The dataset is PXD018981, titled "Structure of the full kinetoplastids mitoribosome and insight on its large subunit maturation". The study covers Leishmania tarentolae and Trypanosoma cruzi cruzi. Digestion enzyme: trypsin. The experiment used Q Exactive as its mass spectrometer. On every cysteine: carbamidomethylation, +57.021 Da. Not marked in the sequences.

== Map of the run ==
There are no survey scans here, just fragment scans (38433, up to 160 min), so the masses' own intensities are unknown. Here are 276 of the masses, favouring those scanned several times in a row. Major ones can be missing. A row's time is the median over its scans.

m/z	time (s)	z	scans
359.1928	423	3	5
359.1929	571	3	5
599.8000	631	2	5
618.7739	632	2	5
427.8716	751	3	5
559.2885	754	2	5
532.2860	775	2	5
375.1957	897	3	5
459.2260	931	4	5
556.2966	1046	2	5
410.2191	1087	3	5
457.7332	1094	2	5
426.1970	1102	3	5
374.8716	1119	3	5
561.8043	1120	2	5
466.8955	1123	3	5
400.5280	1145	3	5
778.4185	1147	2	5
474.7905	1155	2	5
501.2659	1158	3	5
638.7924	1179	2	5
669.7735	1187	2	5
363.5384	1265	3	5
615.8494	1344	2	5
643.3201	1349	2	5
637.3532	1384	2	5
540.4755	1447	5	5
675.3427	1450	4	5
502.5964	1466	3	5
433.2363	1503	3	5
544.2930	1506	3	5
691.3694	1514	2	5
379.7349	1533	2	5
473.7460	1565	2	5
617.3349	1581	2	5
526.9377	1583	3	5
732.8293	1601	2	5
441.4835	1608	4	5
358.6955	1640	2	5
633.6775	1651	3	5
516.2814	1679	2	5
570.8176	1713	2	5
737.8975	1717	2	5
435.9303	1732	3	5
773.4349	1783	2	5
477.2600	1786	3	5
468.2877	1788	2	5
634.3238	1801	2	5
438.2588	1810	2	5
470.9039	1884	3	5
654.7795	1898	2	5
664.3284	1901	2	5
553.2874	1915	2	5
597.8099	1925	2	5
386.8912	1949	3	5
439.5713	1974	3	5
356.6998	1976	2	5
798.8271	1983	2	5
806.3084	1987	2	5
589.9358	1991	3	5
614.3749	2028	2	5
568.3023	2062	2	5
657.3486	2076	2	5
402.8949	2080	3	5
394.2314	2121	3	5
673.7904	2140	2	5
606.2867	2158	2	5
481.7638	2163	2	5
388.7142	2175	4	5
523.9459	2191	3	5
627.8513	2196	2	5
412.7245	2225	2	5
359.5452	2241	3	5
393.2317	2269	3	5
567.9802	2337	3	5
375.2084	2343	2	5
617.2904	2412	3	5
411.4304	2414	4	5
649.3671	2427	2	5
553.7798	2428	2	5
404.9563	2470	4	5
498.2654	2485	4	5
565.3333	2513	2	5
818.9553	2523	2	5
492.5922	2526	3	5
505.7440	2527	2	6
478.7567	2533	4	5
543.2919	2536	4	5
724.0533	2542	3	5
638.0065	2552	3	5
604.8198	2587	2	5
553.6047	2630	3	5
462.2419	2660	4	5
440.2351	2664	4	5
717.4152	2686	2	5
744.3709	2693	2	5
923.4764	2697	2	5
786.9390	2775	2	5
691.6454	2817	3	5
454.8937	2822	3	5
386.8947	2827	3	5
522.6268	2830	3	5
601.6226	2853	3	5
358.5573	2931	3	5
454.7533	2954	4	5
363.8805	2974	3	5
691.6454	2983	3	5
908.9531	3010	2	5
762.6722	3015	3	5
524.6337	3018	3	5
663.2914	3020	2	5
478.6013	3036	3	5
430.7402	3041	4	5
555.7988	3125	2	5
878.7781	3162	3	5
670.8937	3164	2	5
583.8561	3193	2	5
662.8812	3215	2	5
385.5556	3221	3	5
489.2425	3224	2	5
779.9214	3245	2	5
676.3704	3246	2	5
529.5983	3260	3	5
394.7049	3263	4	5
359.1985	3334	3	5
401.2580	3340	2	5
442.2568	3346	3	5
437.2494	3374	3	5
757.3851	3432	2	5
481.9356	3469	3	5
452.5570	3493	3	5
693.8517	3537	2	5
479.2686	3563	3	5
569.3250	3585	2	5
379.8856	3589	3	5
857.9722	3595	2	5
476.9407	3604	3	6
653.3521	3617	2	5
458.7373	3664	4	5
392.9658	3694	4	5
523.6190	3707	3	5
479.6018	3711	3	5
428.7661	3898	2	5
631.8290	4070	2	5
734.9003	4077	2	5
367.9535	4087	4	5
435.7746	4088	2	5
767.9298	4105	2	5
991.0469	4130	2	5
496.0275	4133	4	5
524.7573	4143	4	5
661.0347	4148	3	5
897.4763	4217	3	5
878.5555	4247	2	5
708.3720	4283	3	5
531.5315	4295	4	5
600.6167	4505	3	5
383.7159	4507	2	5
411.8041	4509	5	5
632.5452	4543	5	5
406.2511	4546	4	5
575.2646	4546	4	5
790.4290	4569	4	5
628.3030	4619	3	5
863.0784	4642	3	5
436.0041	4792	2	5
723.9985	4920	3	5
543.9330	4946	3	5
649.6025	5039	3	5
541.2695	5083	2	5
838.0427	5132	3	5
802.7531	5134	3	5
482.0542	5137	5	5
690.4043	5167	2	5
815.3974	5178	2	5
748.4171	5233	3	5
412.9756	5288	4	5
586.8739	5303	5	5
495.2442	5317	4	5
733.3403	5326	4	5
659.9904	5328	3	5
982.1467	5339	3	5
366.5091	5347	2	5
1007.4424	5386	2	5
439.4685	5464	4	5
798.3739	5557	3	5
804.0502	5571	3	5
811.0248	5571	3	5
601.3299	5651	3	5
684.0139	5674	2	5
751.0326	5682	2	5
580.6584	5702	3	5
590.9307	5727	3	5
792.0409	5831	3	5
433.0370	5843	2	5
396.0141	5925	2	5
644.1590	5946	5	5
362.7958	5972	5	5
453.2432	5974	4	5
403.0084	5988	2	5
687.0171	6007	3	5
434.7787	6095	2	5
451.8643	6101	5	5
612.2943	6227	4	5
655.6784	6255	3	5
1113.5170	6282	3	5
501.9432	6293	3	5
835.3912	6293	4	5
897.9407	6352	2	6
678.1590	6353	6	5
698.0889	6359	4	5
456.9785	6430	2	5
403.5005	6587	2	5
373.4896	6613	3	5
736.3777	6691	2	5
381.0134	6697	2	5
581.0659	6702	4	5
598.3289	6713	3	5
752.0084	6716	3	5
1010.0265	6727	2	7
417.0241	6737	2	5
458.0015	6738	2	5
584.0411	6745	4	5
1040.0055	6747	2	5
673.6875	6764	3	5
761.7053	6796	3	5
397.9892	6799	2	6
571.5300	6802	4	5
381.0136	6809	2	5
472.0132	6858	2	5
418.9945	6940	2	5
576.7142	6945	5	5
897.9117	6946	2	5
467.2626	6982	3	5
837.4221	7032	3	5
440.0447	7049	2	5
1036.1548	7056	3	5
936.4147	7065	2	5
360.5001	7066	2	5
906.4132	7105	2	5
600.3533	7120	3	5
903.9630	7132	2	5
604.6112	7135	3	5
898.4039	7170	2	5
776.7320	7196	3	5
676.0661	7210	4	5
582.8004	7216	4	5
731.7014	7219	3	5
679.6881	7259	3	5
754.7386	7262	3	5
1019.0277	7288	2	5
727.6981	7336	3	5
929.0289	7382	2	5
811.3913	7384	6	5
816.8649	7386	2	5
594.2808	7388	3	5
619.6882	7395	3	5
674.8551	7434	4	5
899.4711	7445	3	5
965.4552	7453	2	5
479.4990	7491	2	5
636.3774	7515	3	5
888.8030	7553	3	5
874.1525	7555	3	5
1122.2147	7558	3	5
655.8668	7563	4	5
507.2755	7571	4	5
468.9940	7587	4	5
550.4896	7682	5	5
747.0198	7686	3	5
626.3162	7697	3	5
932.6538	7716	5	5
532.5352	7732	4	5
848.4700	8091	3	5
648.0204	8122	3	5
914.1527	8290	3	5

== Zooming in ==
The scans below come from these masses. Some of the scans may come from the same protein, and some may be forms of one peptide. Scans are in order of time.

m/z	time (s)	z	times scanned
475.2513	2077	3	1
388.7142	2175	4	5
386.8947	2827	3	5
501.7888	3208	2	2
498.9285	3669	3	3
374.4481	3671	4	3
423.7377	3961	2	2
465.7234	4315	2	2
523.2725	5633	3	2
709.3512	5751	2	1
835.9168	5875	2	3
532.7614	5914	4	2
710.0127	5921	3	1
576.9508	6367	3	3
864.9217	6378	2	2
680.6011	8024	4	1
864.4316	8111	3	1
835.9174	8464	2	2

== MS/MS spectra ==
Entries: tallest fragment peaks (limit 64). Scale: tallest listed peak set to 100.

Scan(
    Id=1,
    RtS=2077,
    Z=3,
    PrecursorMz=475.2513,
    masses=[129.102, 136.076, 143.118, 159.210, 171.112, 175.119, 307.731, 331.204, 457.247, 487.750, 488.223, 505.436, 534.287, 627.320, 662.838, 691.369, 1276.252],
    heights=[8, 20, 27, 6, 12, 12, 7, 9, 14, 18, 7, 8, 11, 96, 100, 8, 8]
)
Fragment annotation: 175.119 (y1 +R), 331.204 (y3 +GV), 534.287 (y9++), 627.320 (y11++ +GE), 662.838 (y12++ +A), 171.112 (b2 +VA), 143.118 (a2)
Best hit: VAGEDSRHQIGVR
Match confidence: strong
Competing matches: none found
From: Ribosomal protein S9 (C4B63_16g106, A0A2V2VLI4, Trypanosoma cruzi)

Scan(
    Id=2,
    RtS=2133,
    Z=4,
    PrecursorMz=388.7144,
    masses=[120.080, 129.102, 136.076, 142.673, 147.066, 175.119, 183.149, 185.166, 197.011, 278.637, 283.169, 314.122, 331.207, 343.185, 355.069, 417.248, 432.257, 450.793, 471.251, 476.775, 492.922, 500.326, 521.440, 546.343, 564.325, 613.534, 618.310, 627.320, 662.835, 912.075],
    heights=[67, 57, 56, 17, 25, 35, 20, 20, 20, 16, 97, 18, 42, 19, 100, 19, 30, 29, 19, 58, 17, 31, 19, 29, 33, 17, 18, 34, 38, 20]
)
Compared with scan 1, the neutral mass is about 128.10 Da heavier. Shared peaks include that scan's y1, y3, y11++ and y12++.
Fragment annotation: 175.119 (y1 +R), 331.207 (y3 +GV), 476.775 (y8++), 627.320 (y11++ +GED), 662.835 (y12++ +A), 618.310 (y11-H2O++)
Best hit: KVAGEDSRHQIGVR
Match confidence: strong
Competing matches: none found
From: Ribosomal protein S9 (C4B63_16g106, A0A2V2VLI4, Trypanosoma cruzi)

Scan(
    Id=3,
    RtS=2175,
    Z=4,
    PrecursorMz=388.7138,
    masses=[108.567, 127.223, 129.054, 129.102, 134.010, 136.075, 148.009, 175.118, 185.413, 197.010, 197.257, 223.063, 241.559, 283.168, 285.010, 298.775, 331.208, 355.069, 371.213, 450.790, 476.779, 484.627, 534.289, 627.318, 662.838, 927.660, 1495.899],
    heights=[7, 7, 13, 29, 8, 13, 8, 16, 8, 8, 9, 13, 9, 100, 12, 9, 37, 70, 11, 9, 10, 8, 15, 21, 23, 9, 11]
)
The same precursor as scan 2. Shared peaks include that scan's y1, y3, y8++, y11++ and y12++.
Fragment annotation: 175.118 (y1 +R), 331.208 (y3 +GV), 476.779 (y8++), 534.289 (y9++ +D), 627.318 (y11++ +GE), 662.838 (y12++ +A)
Best hit: KVAGEDSRHQIGVR
Match confidence: strong
Competing matches: none found
From: Ribosomal protein S9 (C4B63_16g106, A0A2V2VLI4, Trypanosoma cruzi)

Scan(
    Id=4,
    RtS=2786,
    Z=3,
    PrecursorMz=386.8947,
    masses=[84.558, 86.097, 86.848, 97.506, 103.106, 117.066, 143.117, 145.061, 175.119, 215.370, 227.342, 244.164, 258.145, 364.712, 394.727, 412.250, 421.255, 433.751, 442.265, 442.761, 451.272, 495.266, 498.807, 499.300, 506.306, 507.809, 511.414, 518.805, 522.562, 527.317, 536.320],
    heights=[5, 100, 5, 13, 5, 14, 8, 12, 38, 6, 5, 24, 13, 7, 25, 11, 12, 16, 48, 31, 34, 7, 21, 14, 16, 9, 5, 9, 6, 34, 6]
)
Fragment annotation: 175.119 (y1 +R), 244.164 (y3++ +RR), 394.727 (y6++ +SVD), 451.272 (y7++ +L), 507.809 (y8++ +L), 536.320 (y9++ +G), 145.061 (b2 +SG), 258.145 (b3 +L), 442.265 (y7-H2O++), 442.761 (y7-NH3++), 498.807 (y8-H2O++), 499.300 (y8-NH3++), 527.317 (y9-H2O++), 117.066 (a2), 86.097 (imm. L/I)
Best hit: SGLLSVDRRR
Match confidence: very strong
Competing matches: none found
From: Ribosomal protein S9 (C4B63_16g106, A0A2V2VLI4, Trypanosoma cruzi)

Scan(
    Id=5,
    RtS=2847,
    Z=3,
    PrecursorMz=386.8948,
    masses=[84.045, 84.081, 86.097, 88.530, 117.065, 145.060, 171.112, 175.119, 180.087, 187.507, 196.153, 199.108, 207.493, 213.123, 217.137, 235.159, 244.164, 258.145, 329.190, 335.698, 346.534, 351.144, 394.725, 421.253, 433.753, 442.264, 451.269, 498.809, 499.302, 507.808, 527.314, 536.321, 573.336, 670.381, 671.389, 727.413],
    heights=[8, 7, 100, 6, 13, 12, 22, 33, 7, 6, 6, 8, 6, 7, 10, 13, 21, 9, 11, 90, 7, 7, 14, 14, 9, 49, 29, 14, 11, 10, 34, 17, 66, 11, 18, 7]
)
The same precursor as scan 4. The peaks in common include scan 4's b2, b3, y1, y3++, y6++, y7++, y8++ and y9++.
Fragment annotation: 175.119 (y1 +R), 244.164 (y3++ +RR), 394.725 (y6++ +SVD), 451.269 (y7++ +L), 507.808 (y8++ +L), 536.321 (y9++ +G), 145.060 (b2 +SG), 258.145 (b3 +L), 442.264 (y7-H2O++), 498.809 (y8-H2O++), 499.302 (y8-NH3++), 527.314 (y9-H2O++), 117.065 (a2), 171.112 (internal GL), 86.097 (imm. L/I)
Best hit: SGLLSVDRRR
Match confidence: very strong
Competing matches: none found
From: Ribosomal protein S9 (C4B63_16g106, A0A2V2VLI4, Trypanosoma cruzi)

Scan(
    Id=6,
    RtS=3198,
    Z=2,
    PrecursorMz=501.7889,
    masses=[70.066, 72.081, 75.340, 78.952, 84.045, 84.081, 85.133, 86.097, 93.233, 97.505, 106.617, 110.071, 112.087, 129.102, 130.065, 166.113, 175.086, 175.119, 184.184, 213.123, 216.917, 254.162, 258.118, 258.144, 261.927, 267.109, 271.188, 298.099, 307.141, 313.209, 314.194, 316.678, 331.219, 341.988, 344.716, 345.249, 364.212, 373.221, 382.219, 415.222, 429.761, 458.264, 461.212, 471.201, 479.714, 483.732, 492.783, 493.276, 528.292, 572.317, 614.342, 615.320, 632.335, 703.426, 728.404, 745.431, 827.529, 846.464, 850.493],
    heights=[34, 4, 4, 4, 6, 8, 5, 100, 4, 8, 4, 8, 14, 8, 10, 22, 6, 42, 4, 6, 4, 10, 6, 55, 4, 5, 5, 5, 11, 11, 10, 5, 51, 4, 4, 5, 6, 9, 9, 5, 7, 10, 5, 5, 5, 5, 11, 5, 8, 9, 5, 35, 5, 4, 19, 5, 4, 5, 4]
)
Compared with scan 4, the neutral mass is about 156.10 Da lighter. Recurring here: that scan's b3 and y1. Moved by the same mass, divided by the ion's charge: scan 4's y6++ to 316.678 (y5++ here), y7++ to 373.221 (y6++ here), y8++ to 429.761 (y7++ here).
Fragment annotation: 175.119 (y1 +R), 331.219 (y2 +R), 316.678 (y5++ +SVD), 745.431 (y6 +L), 373.221 (y6++), 429.761 (y7++ +L), 258.144 (b3 +SGL), 458.264 (b5 +LS), 313.209 (y2-H2O), 314.194 (y2-NH3), 528.292 (y4-NH3), 614.342 (y5-H2O), 615.320 (y5-NH3), 728.404 (y6-NH3), 364.212 (y6-H2O++), 492.783 (parent-H2O++), 493.276 (parent-NH3++), 72.081 (imm. V), 86.097 (imm. L/I), 112.087 (imm. R-NH3)
Best hit: SGLLSVDRR
Match confidence: very strong
Competing matches: none found
From: Ribosomal protein S9 (C4B63_16g106, A0A2V2VLI4, Trypanosoma cruzi)

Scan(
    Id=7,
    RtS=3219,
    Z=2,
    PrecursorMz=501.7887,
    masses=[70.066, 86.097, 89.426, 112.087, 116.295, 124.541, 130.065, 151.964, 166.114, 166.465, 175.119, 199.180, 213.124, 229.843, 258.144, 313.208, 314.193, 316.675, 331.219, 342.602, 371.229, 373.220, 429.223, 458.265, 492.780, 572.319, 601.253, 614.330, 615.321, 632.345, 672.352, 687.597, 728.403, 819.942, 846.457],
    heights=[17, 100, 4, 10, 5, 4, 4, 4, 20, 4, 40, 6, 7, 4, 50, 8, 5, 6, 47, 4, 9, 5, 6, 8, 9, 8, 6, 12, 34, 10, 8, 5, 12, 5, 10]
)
Same precursor as scan 6 and at about the same time. The peaks in common include that scan's b3, b5, y1, y2, y5++ and y6++.
Fragment annotation: 175.119 (y1 +R), 331.219 (y2 +R), 632.345 (y5 +SVD), 316.675 (y5++), 373.220 (y6++ +L), 258.144 (b3 +SGL), 371.229 (b4 +L), 458.265 (b5 +S), 672.352 (b7 +VD), 313.208 (y2-H2O), 314.193 (y2-NH3), 429.223 (y3-NH3), 614.330 (y5-H2O), 615.321 (y5-NH3), 728.403 (y6-NH3), 492.780 (parent-H2O++), 86.097 (imm. L/I), 112.087 (imm. R-NH3)
Best hit: SGLLSVDRR
Match confidence: very strong
Competing matches: none found
From: Ribosomal protein S9 (C4B63_16g106, A0A2V2VLI4, Trypanosoma cruzi)

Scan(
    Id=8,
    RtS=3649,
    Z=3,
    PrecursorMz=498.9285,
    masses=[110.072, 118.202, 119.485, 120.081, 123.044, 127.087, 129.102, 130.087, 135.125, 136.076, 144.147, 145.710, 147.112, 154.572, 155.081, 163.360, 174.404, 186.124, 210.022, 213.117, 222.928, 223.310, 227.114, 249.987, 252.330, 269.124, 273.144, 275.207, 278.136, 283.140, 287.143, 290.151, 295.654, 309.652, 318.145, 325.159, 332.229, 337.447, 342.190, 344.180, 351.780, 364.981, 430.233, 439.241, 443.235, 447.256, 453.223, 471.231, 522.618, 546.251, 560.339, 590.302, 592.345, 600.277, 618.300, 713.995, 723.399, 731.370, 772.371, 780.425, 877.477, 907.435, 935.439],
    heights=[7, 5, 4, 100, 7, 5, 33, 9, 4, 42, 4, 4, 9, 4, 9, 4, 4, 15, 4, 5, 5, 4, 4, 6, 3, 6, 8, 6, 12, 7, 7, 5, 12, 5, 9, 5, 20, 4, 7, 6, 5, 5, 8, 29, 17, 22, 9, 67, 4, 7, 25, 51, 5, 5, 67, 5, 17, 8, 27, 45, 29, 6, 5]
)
Fragment annotation: 147.112 (y1 +K), 275.207 (y2 +K), 332.229 (y3 +G), 447.256 (y4 +D), 560.339 (y5 +L), 723.399 (y6 +Y), 780.425 (y7 +G), 877.477 (y8 +P), 439.241 (y8++), 471.231 (b4), 618.300 (b5 +F), 309.652 (b5++), 772.371 (b7 +PG), 935.439 (b8 +Y), 129.102 (y1-H2O), 130.087 (y1-NH3), 430.233 (y4-NH3), 269.124 (b2-NH3), 325.159 (b3-H2O), 453.223 (b4-H2O), 227.114 (b4-H2O++), 443.235 (a4), 590.302 (a5), 907.435 (a8), 127.087 (internal PG-CO), 155.081 (internal PG), 186.124 (internal GK), 318.145 (internal PGY), 342.190 (internal RGQ), 120.081 (imm. F), 136.076 (imm. Y)
Best hit: ERGQFPGYLDGKK
Match confidence: very strong
Competing matches: none found
From: Ribosomal protein S9 (C4B63_16g106, A0A2V2VLI4, Trypanosoma cruzi)

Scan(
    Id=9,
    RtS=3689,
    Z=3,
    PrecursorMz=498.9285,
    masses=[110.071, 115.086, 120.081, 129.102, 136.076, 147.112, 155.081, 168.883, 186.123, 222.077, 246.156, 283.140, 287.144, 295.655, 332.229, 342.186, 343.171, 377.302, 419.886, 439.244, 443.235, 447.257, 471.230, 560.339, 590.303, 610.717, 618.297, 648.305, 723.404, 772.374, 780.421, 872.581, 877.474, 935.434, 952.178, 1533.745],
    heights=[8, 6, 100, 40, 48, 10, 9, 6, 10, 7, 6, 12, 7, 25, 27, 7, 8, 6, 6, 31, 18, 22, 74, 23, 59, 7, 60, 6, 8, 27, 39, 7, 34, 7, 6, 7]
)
Same precursor as scan 8. The peaks in common include scan 8's y1, y3, y4, y5, y6, y7, y8 and y8++.
Fragment annotation: 147.112 (y1 +K), 332.229 (y3 +GK), 447.257 (y4 +D), 560.339 (y5 +L), 723.404 (y6 +Y), 780.421 (y7 +G), 877.474 (y8 +P), 439.244 (y8++), 343.171 (b3 +ERG), 471.230 (b4 +Q), 618.297 (b5 +F), 772.374 (b7 +PG), 935.434 (b8 +Y), 129.102 (y1-H2O), 443.235 (a4), 590.303 (a5), 155.081 (internal PG), 186.123 (internal GK), 342.186 (internal RGQ), 120.081 (imm. F), 136.076 (imm. Y)
Best hit: ERGQFPGYLDGKK
Match confidence: very strong
Competing matches: none found
From: Ribosomal protein S9 (C4B63_16g106, A0A2V2VLI4, Trypanosoma cruzi)

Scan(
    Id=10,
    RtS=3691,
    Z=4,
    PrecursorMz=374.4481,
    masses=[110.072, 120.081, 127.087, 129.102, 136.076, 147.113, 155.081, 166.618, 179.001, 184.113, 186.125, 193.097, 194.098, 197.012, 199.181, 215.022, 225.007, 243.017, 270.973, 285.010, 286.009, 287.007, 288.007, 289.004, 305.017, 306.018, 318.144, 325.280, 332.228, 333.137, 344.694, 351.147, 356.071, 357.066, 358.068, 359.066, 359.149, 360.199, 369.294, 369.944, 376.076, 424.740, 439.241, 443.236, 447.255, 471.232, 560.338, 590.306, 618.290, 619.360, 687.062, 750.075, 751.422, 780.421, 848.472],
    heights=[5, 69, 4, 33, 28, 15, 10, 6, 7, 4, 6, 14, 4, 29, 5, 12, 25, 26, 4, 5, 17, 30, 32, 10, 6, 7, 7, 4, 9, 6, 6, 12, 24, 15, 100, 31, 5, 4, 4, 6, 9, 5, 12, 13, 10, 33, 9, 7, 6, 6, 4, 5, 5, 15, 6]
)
Same neutral mass as scan 8, at another charge. Recurring here: scan 8's b4, y1, y3, y4, y5, y7 and y8++.
Fragment annotation: 147.113 (y1 +K), 332.228 (y3 +GK), 166.618 (y3++), 447.255 (y4 +D), 560.338 (y5 +L), 780.421 (y7 +GY), 439.241 (y8++ +P), 471.232 (b4), 129.102 (y1-H2O), 443.236 (a4), 369.944 (parent-H2O++++), 318.144 (internal PGY), 120.081 (imm. F), 136.076 (imm. Y)
Best hit: ERGQFPGYLDGKK
Match confidence: very strong
Competing matches: none found
From: Ribosomal protein S9 (C4B63_16g106, A0A2V2VLI4, Trypanosoma cruzi)

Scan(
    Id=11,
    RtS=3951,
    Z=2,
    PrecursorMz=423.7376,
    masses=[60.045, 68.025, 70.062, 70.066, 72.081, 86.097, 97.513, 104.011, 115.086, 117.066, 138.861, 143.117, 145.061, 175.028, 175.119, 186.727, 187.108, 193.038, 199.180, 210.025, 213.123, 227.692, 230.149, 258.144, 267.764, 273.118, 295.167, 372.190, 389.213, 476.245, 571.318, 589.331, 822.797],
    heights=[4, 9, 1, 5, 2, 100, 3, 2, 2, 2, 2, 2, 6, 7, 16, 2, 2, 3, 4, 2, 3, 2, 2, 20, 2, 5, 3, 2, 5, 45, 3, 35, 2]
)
Relative to scan 7, the neutral mass is about 156.10 Da lighter. Recurring here: scan 7's b3 and y1. Shifted by that mass, divided by the ion's charge: scan 7's y5 to 476.245 (y4 here), y6++ to 295.167 (y5++ here).
Fragment annotation: 175.119 (y1 +R), 389.213 (y3 +VD), 476.245 (y4 +S), 589.331 (y5 +L), 295.167 (y5++), 145.061 (b2 +SG), 258.144 (b3 +L), 273.118 (y2-NH3), 372.190 (y3-NH3), 571.318 (y5-H2O), 60.045 (a1), 117.066 (a2), 230.149 (a3), 187.108 (internal SV), 72.081 (imm. V), 86.097 (imm. L/I)
Best hit: SGLLSVDR
Match confidence: very strong
Competing matches: none found
From: Ribosomal protein S9 (C4B63_16g106, A0A2V2VLI4, Trypanosoma cruzi)

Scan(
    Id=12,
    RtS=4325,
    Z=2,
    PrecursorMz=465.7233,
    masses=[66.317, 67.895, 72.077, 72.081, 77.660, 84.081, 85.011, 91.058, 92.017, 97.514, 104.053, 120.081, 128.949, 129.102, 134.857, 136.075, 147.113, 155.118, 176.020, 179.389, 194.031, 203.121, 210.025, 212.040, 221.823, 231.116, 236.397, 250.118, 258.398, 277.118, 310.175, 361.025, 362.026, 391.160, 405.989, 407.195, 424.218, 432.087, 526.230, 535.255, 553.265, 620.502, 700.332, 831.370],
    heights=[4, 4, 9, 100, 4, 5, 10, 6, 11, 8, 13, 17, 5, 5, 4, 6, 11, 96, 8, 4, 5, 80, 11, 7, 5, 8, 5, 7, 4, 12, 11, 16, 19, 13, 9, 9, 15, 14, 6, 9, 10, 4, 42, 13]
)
Fragment annotation: 147.113 (y1 +K), 310.175 (y2 +Y), 424.218 (y3 +N), 553.265 (y4 +E), 700.332 (y5 +F), 831.370 (y6 +M), 231.116 (b2 +VM), 129.102 (y1-H2O), 407.195 (y3-NH3), 535.255 (y4-H2O), 203.121 (a2), 277.118 (internal FE), 391.160 (internal FEN), 72.081 (imm. V), 84.081 (imm. K-NH3), 104.053 (imm. M), 120.081 (imm. F), 136.075 (imm. Y)
Best hit: VMFENYK
Match confidence: very strong
Competing matches: none found
From: Ribosomal protein S9 (C4B63_16g106, A0A2V2VLI4, Trypanosoma cruzi)

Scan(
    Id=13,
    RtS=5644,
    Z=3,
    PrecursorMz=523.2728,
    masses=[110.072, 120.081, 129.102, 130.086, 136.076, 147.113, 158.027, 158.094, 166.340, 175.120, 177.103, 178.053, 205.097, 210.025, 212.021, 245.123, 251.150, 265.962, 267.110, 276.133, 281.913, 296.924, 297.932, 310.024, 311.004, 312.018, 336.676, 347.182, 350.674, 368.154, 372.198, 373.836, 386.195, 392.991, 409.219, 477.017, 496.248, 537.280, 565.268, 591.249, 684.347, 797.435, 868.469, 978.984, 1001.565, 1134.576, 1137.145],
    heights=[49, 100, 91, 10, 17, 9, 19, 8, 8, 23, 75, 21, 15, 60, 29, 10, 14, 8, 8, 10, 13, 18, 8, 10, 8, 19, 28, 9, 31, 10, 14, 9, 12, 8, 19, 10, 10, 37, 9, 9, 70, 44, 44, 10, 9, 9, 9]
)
Fragment annotation: 175.120 (y1 +R), 409.219 (y3 +FS), 537.280 (y4 +Q), 684.347 (y5 +F), 797.435 (y6 +L), 868.469 (y7 +A), 1134.576 (y9 +EH), 205.097 (b2 +GF), 350.674 (b6++), 386.195 (b7++ +A), 158.094 (y1-NH3), 245.123 (y2-NH3), 177.103 (a2), 267.110 (internal EH), 276.133 (internal FQ), 110.072 (imm. H), 120.081 (imm. F)
Best hit: GFKTEHALFQFSR
Match confidence: very strong
Competing matches: none found
From: Ribosomal protein S9 (C4B63_16g106, A0A2V2VLI4, Trypanosoma cruzi)

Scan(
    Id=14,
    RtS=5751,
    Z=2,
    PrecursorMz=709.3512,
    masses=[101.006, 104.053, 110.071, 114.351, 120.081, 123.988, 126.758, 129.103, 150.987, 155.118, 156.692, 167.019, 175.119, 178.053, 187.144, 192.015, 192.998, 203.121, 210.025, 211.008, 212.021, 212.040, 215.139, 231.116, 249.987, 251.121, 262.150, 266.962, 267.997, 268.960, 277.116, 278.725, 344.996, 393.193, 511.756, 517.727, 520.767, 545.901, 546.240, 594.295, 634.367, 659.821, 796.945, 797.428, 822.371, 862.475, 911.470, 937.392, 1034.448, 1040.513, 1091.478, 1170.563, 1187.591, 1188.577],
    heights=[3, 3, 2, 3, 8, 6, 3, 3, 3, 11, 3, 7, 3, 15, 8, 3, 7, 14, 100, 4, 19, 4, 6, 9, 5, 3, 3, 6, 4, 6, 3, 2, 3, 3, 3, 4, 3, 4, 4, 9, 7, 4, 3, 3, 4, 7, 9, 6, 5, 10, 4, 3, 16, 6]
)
Compared with scan 12, this peptide measures about 487.26 Da heavier. Recurring here: that scan's b2. Shifted by that mass: scan 12's y1 to 634.367 (y5 here), y2 to 797.428 (y6 here), y3 to 911.470 (y7 here), y4 to 1040.513 (y8 here), y5 to 1187.591 (y9 here).
Fragment annotation: 175.119 (y1 +R), 262.150 (y2 +S), 393.193 (y3 +M), 634.367 (y5 +KL), 797.428 (y6 +Y), 911.470 (y7 +N), 1040.513 (y8 +E), 520.767 (y8++), 1187.591 (y9 +F), 594.295 (y9++), 659.821 (y10++ +M), 231.116 (b2 +VM), 511.756 (y8-H2O++), 1170.563 (y9-NH3), 203.121 (a2), 104.053 (imm. M), 120.081 (imm. F)
Best hit: VMFENYKLMSR
Match confidence: very strong
Competing matches: none found
From: Ribosomal protein S9 (C4B63_16g106, A0A2V2VLI4, Trypanosoma cruzi)

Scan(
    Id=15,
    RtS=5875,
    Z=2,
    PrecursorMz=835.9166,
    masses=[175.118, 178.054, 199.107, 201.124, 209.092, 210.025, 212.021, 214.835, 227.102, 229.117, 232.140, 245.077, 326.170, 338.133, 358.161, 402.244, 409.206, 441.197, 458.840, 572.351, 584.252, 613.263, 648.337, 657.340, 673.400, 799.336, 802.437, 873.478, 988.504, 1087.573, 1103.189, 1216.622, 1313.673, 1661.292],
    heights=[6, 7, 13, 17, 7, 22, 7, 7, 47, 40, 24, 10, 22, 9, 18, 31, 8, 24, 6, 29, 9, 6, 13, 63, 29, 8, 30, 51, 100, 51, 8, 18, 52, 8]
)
Fragment annotation: 175.118 (y1 +R), 232.140 (y2 +G), 402.244 (y4 +AV), 572.351 (y6 +GI), 673.400 (y7 +T), 802.437 (y8 +E), 873.478 (y9 +A), 988.504 (y10 +D), 1087.573 (y11 +V), 1216.622 (y12 +E), 1313.673 (y13 +P), 657.340 (y13++), 229.117 (b2 +ID), 358.161 (b3 +E), 584.252 (b5 +PE), 648.337 (y13-H2O++), 201.124 (a2), 199.107 (internal EP-CO), 209.092 (internal EP-H2O), 227.102 (internal EP), 245.077 (internal DE), 326.170 (internal PEV), 441.197 (internal PEVD)
Best hit: IDEPEVDAETGIAVGR
Match confidence: very strong
Competing matches: none found
From: Ribosomal protein S9 (C4B63_16g106, A0A2V2VLI4, Trypanosoma cruzi)

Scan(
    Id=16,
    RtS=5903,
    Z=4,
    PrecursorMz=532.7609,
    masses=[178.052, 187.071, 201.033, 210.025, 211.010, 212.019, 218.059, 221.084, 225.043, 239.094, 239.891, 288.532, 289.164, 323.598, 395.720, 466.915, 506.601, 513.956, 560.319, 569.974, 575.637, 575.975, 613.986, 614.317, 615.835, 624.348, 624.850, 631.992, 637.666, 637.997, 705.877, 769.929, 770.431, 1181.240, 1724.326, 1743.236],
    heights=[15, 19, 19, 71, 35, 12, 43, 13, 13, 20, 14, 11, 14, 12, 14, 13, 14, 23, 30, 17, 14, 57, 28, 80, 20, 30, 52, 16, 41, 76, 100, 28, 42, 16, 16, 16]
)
Fragment annotation: 289.164 (y2 +NR), 560.319 (y9++), 624.348 (y10++ +Q), 705.877 (y11++ +Y), 769.929 (y12++ +K), 575.637 (y14+++ +GE), 613.986 (y15+++ +D), 637.666 (y16+++ +A), 218.059 (b2 +GC), 615.835 (y10-NH3++), 637.997 (y16+++ iso1), 770.431 (y12++ iso1)
Best hit: GCADGEKYQFTALLRENR
Match confidence: strong
Competing matches: none found
From: Ribosomal protein S9 (C4B63_16g106, A0A2V2VLI4, Trypanosoma cruzi)

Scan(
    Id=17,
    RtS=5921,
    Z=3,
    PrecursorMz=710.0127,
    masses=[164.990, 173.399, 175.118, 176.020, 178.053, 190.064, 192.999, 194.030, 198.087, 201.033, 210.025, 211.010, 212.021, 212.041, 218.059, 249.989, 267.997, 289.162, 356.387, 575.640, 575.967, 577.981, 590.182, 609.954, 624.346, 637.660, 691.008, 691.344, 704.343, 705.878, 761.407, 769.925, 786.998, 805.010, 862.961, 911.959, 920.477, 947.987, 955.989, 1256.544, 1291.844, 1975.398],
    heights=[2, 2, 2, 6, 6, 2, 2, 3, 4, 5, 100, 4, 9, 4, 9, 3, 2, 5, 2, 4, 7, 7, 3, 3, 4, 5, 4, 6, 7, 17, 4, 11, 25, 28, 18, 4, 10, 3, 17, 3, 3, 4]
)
The same neutral mass as scan 16, in a different charge state and at about the same time. Shared peaks include scan 16's b2, y2, y10++, y11++, y12++ and y16+++.
Fragment annotation: 175.118 (y1 +R), 289.162 (y2 +N), 624.346 (y10++), 705.878 (y11++ +Y), 769.925 (y12++ +K), 862.961 (y14++ +GE), 920.477 (y15++ +D), 955.989 (y16++ +A), 637.660 (y16+++), 691.008 (y17+++ +C), 218.059 (b2 +GC), 590.182 (b6), 761.407 (y12-NH3++), 911.959 (y15-NH3++), 190.064 (a2), 704.343 (parent-NH3+++), 691.344 (y17+++ iso1)
Best hit: GCADGEKYQFTALLRENR
Match confidence: strong
Competing matches: none found
From: Ribosomal protein S9 (C4B63_16g106, A0A2V2VLI4, Trypanosoma cruzi)

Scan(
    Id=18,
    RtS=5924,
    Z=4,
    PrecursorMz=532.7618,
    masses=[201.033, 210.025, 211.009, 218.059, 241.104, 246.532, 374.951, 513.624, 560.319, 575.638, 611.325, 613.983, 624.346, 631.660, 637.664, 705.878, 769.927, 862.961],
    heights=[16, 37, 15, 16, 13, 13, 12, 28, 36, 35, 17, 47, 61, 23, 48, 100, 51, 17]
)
Same neutral mass as scan 17, at another charge and at about the same time. Recurring here: that scan's b2, y10++, y11++, y12++, y14++ and y16+++.
Fragment annotation: 560.319 (y9++), 624.346 (y10++ +Q), 705.878 (y11++ +Y), 769.927 (y12++ +K), 513.624 (y12+++), 862.961 (y14++ +GE), 575.638 (y14+++), 613.983 (y15+++ +D), 637.664 (y16+++ +A), 218.059 (b2 +GC)
Best hit: GCADGEKYQFTALLRENR
Match confidence: strong
Competing matches: none found
From: Ribosomal protein S9 (C4B63_16g106, A0A2V2VLI4, Trypanosoma cruzi)

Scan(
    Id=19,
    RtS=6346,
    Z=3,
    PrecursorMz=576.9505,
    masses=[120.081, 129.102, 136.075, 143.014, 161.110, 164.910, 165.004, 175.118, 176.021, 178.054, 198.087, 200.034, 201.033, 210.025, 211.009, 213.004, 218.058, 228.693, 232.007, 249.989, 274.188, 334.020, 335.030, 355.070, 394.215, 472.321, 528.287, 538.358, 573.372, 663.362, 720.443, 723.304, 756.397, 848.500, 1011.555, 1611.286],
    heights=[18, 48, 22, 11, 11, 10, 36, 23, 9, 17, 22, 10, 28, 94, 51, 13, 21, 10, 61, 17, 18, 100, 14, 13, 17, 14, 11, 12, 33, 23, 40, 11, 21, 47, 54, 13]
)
Compared with scan 17, the neutral mass is about 399.19 Da lighter. The peaks in common include scan 17's b2 and y1. Shifted by that mass, divided by the ion's charge: that scan's y14++ to 663.362 (y11++ here), y16++ to 756.397 (y13++ here).
Fragment annotation: 175.118 (y1 +R), 472.321 (y4 +ALL), 573.372 (y5 +T), 720.443 (y6 +F), 848.500 (y7 +Q), 1011.555 (y8 +Y), 663.362 (y11++ +GEK), 756.397 (y13++ +AD), 218.058 (b2 +GC), 120.081 (imm. F), 136.075 (imm. Y)
Best hit: GCADGEKYQFTALLR
Match confidence: very strong
Competing matches: none found
From: Ribosomal protein S9 (C4B63_16g106, A0A2V2VLI4, Trypanosoma cruzi)

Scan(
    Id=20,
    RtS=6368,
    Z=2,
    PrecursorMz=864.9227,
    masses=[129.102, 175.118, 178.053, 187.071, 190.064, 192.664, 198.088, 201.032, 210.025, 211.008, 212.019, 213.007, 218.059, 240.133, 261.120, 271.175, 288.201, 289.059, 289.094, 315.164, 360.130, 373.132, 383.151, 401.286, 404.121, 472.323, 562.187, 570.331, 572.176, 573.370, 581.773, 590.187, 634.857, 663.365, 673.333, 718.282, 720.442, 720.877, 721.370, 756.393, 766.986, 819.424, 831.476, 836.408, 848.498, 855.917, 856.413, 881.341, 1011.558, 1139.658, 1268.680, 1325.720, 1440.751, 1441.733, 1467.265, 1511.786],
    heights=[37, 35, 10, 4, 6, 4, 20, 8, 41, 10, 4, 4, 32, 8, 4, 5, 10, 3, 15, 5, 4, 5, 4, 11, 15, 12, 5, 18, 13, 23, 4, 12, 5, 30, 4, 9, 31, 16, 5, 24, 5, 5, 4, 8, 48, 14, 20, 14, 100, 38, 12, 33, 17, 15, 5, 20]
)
Same neutral mass as scan 19, in a different charge state and at about the same time. Recurring here: that scan's y1, y4, y5, y6, y7, y8, y11++ and y13++.
Fragment annotation: 175.118 (y1 +R), 288.201 (y2 +L), 401.286 (y3 +L), 472.323 (y4 +A), 573.370 (y5 +T), 720.442 (y6 +F), 848.498 (y7 +Q), 1011.558 (y8 +Y), 1139.658 (y9 +K), 570.331 (y9++), 634.857 (y10++ +E), 1325.720 (y11 +G), 663.365 (y11++), 1440.751 (y12 +D), 720.877 (y12++), 1511.786 (y13 +A), 756.393 (y13++), 836.408 (y14++ +C), 218.059 (b2 +GC), 289.094 (b3 +A), 404.121 (b4 +D), 590.187 (b6 +GE), 718.282 (b7 +K), 881.341 (b8 +Y), 271.175 (y2-NH3), 831.476 (y7-NH3), 572.176 (b6-H2O), 190.064 (a2), 855.917 (parent-H2O++), 856.413 (parent-NH3++), 187.071 (internal AD), 315.164 (internal GEK), 373.132 (internal ADGE)
Best hit: GCADGEKYQFTALLR
Match confidence: very strong
Competing matches: none found
From: Ribosomal protein S9 (C4B63_16g106, A0A2V2VLI4, Trypanosoma cruzi)

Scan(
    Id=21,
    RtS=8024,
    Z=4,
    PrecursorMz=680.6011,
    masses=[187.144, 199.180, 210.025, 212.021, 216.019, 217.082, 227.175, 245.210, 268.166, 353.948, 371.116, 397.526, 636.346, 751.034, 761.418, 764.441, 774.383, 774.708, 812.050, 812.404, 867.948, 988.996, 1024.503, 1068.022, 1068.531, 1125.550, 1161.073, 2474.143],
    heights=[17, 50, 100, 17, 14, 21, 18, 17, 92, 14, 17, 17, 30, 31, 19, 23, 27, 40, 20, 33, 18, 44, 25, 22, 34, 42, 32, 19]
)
Fragment annotation: 636.346 (y5), 764.441 (y6 +K), 988.996 (y16++), 1024.503 (y17++ +A), 1068.022 (y18++ +S), 1125.550 (y19++ +D), 1161.073 (y20++ +A), 774.383 (y20+++), 268.166 (b3-H2O), 1068.531 (y18++ iso1)
Best hit: ATLIADSADSYSHFYTVLKDFARK
Match confidence: weak
Competing matches: ATLLADSADSYSHFYTVLKDFARK (weak)
From: Ribosomal protein S9 (C4B63_16g106, A0A2V2VLI4, Trypanosoma cruzi)

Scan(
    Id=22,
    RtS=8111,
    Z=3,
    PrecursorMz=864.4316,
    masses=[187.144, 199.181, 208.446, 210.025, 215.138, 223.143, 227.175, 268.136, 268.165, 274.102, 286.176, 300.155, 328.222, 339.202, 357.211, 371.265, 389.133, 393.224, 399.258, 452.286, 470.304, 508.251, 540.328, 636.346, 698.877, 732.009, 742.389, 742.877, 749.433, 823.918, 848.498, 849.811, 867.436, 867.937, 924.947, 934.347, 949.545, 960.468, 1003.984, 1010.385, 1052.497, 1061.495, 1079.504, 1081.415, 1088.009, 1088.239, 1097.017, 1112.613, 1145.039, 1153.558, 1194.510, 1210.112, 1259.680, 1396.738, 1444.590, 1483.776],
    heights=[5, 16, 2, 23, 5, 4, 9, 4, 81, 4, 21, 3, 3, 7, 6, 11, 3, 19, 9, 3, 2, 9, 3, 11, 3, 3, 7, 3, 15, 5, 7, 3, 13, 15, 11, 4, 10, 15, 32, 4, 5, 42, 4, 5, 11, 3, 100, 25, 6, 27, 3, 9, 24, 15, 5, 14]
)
Fragment annotation: 393.224 (y3 +FAR), 508.251 (y4 +D), 636.346 (y5 +K), 749.433 (y6 +L), 848.498 (y7 +V), 949.545 (y8 +T), 1112.613 (y9 +Y), 1259.680 (y10 +F), 1396.738 (y11 +H), 698.877 (y11++), 1483.776 (y12 +S), 742.389 (y12++), 823.918 (y13++ +Y), 867.436 (y14++ +S), 924.947 (y15++ +D), 960.468 (y16++ +A), 1003.984 (y17++ +S), 1061.495 (y18++ +D), 1097.017 (y19++ +A), 1153.558 (y20++ +I), 1210.112 (y21++ +L), 286.176 (b3 +ATL), 399.258 (b4 +I), 1052.497 (y18-H2O++), 1088.009 (y19-H2O++), 1145.039 (y20-NH3++), 268.165 (b3-H2O), 452.286 (b5-H2O), 371.265 (a4), 187.144 (internal TL-CO), 199.181 (internal LI-CO), 215.138 (internal TL), 227.175 (internal LI), 274.102 (internal ADS), 300.155 (internal IAD), 328.222 (internal TLI), 357.211 (internal LKD), 389.133 (internal DSAD), 867.937 (y14++ iso1)
Best hit: ATLIADSADSYSHFYTVLKDFAR
Match confidence: weak
Competing matches: ATLLADSADSYSHFYTVLKDFAR (weak)
From: Ribosomal protein S9 (C4B63_16g106, A0A2V2VLI4, Trypanosoma cruzi)

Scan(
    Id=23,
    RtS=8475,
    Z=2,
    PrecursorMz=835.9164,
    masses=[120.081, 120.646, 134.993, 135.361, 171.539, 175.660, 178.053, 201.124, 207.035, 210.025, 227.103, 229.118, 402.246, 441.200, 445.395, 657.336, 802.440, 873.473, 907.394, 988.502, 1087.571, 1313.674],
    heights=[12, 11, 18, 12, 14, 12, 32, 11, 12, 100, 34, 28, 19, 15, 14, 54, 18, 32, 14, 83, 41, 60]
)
The same precursor as scan 15, but 43 min later. Recurring here: that scan's b2, y4, y8, y9, y10, y11, y13 and y13++.
Fragment annotation: 402.246 (y4), 802.440 (y8), 873.473 (y9 +A), 988.502 (y10 +D), 1087.571 (y11 +V), 1313.674 (y13 +PE), 657.336 (y13++), 229.118 (b2 +ID), 201.124 (a2), 227.103 (internal EP), 441.200 (internal PEVD)
Best hit: IDEPEVDAETGIAVGR
Match confidence: strong
Competing matches: none found
From: Ribosomal protein S9 (C4B63_16g106, A0A2V2VLI4, Trypanosoma cruzi)

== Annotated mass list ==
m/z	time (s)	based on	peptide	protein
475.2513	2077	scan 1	VAGEDSRHQIGVR	Ribosomal protein S9 (A0A2V2VLI4)
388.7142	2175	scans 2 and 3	KVAGEDSRHQIGVR	Ribosomal protein S9 (A0A2V2VLI4)
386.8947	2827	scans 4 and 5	SGLLSVDRRR	Ribosomal protein S9 (A0A2V2VLI4)
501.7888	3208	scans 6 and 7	SGLLSVDRR	Ribosomal protein S9 (A0A2V2VLI4)
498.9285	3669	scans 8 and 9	ERGQFPGYLDGKK	Ribosomal protein S9 (A0A2V2VLI4)
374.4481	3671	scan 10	ERGQFPGYLDGKK	Ribosomal protein S9 (A0A2V2VLI4)
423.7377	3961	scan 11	SGLLSVDR	Ribosomal protein S9 (A0A2V2VLI4)
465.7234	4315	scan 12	VMFENYK	Ribosomal protein S9 (A0A2V2VLI4)
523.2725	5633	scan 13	GFKTEHALFQFSR	Ribosomal protein S9 (A0A2V2VLI4)
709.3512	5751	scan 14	VMFENYKLMSR	Ribosomal protein S9 (A0A2V2VLI4)
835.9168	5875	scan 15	IDEPEVDAETGIAVGR	Ribosomal protein S9 (A0A2V2VLI4)
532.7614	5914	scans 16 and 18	GCADGEKYQFTALLRENR	Ribosomal protein S9 (A0A2V2VLI4)
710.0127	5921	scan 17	GCADGEKYQFTALLRENR	Ribosomal protein S9 (A0A2V2VLI4)
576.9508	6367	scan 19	GCADGEKYQFTALLR	Ribosomal protein S9 (A0A2V2VLI4)
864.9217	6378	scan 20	GCADGEKYQFTALLR	Ribosomal protein S9 (A0A2V2VLI4)
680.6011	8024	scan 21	ATLIADSADSYSHFYTVLKDFARK (I or L uncertain)	Ribosomal protein S9 (A0A2V2VLI4)
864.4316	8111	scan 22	ATLIADSADSYSHFYTVLKDFAR (I or L uncertain)	Ribosomal protein S9 (A0A2V2VLI4)
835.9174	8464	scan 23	IDEPEVDAETGIAVGR	Ribosomal protein S9 (A0A2V2VLI4)

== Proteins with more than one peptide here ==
- Scans 1, 2, 3, 4, 5, 6, 7, 8, 9, 10, 11, 12, 13, 14, 15, 16, 17, 18, 19, 20, 21, 22 and 23: 14 peptides of Ribosomal protein S9 (C4B63_16g106, A0A2V2VLI4, Trypanosoma cruzi). These scans cover residues 226-238, 248-329 and 415-437 of its 445 residues.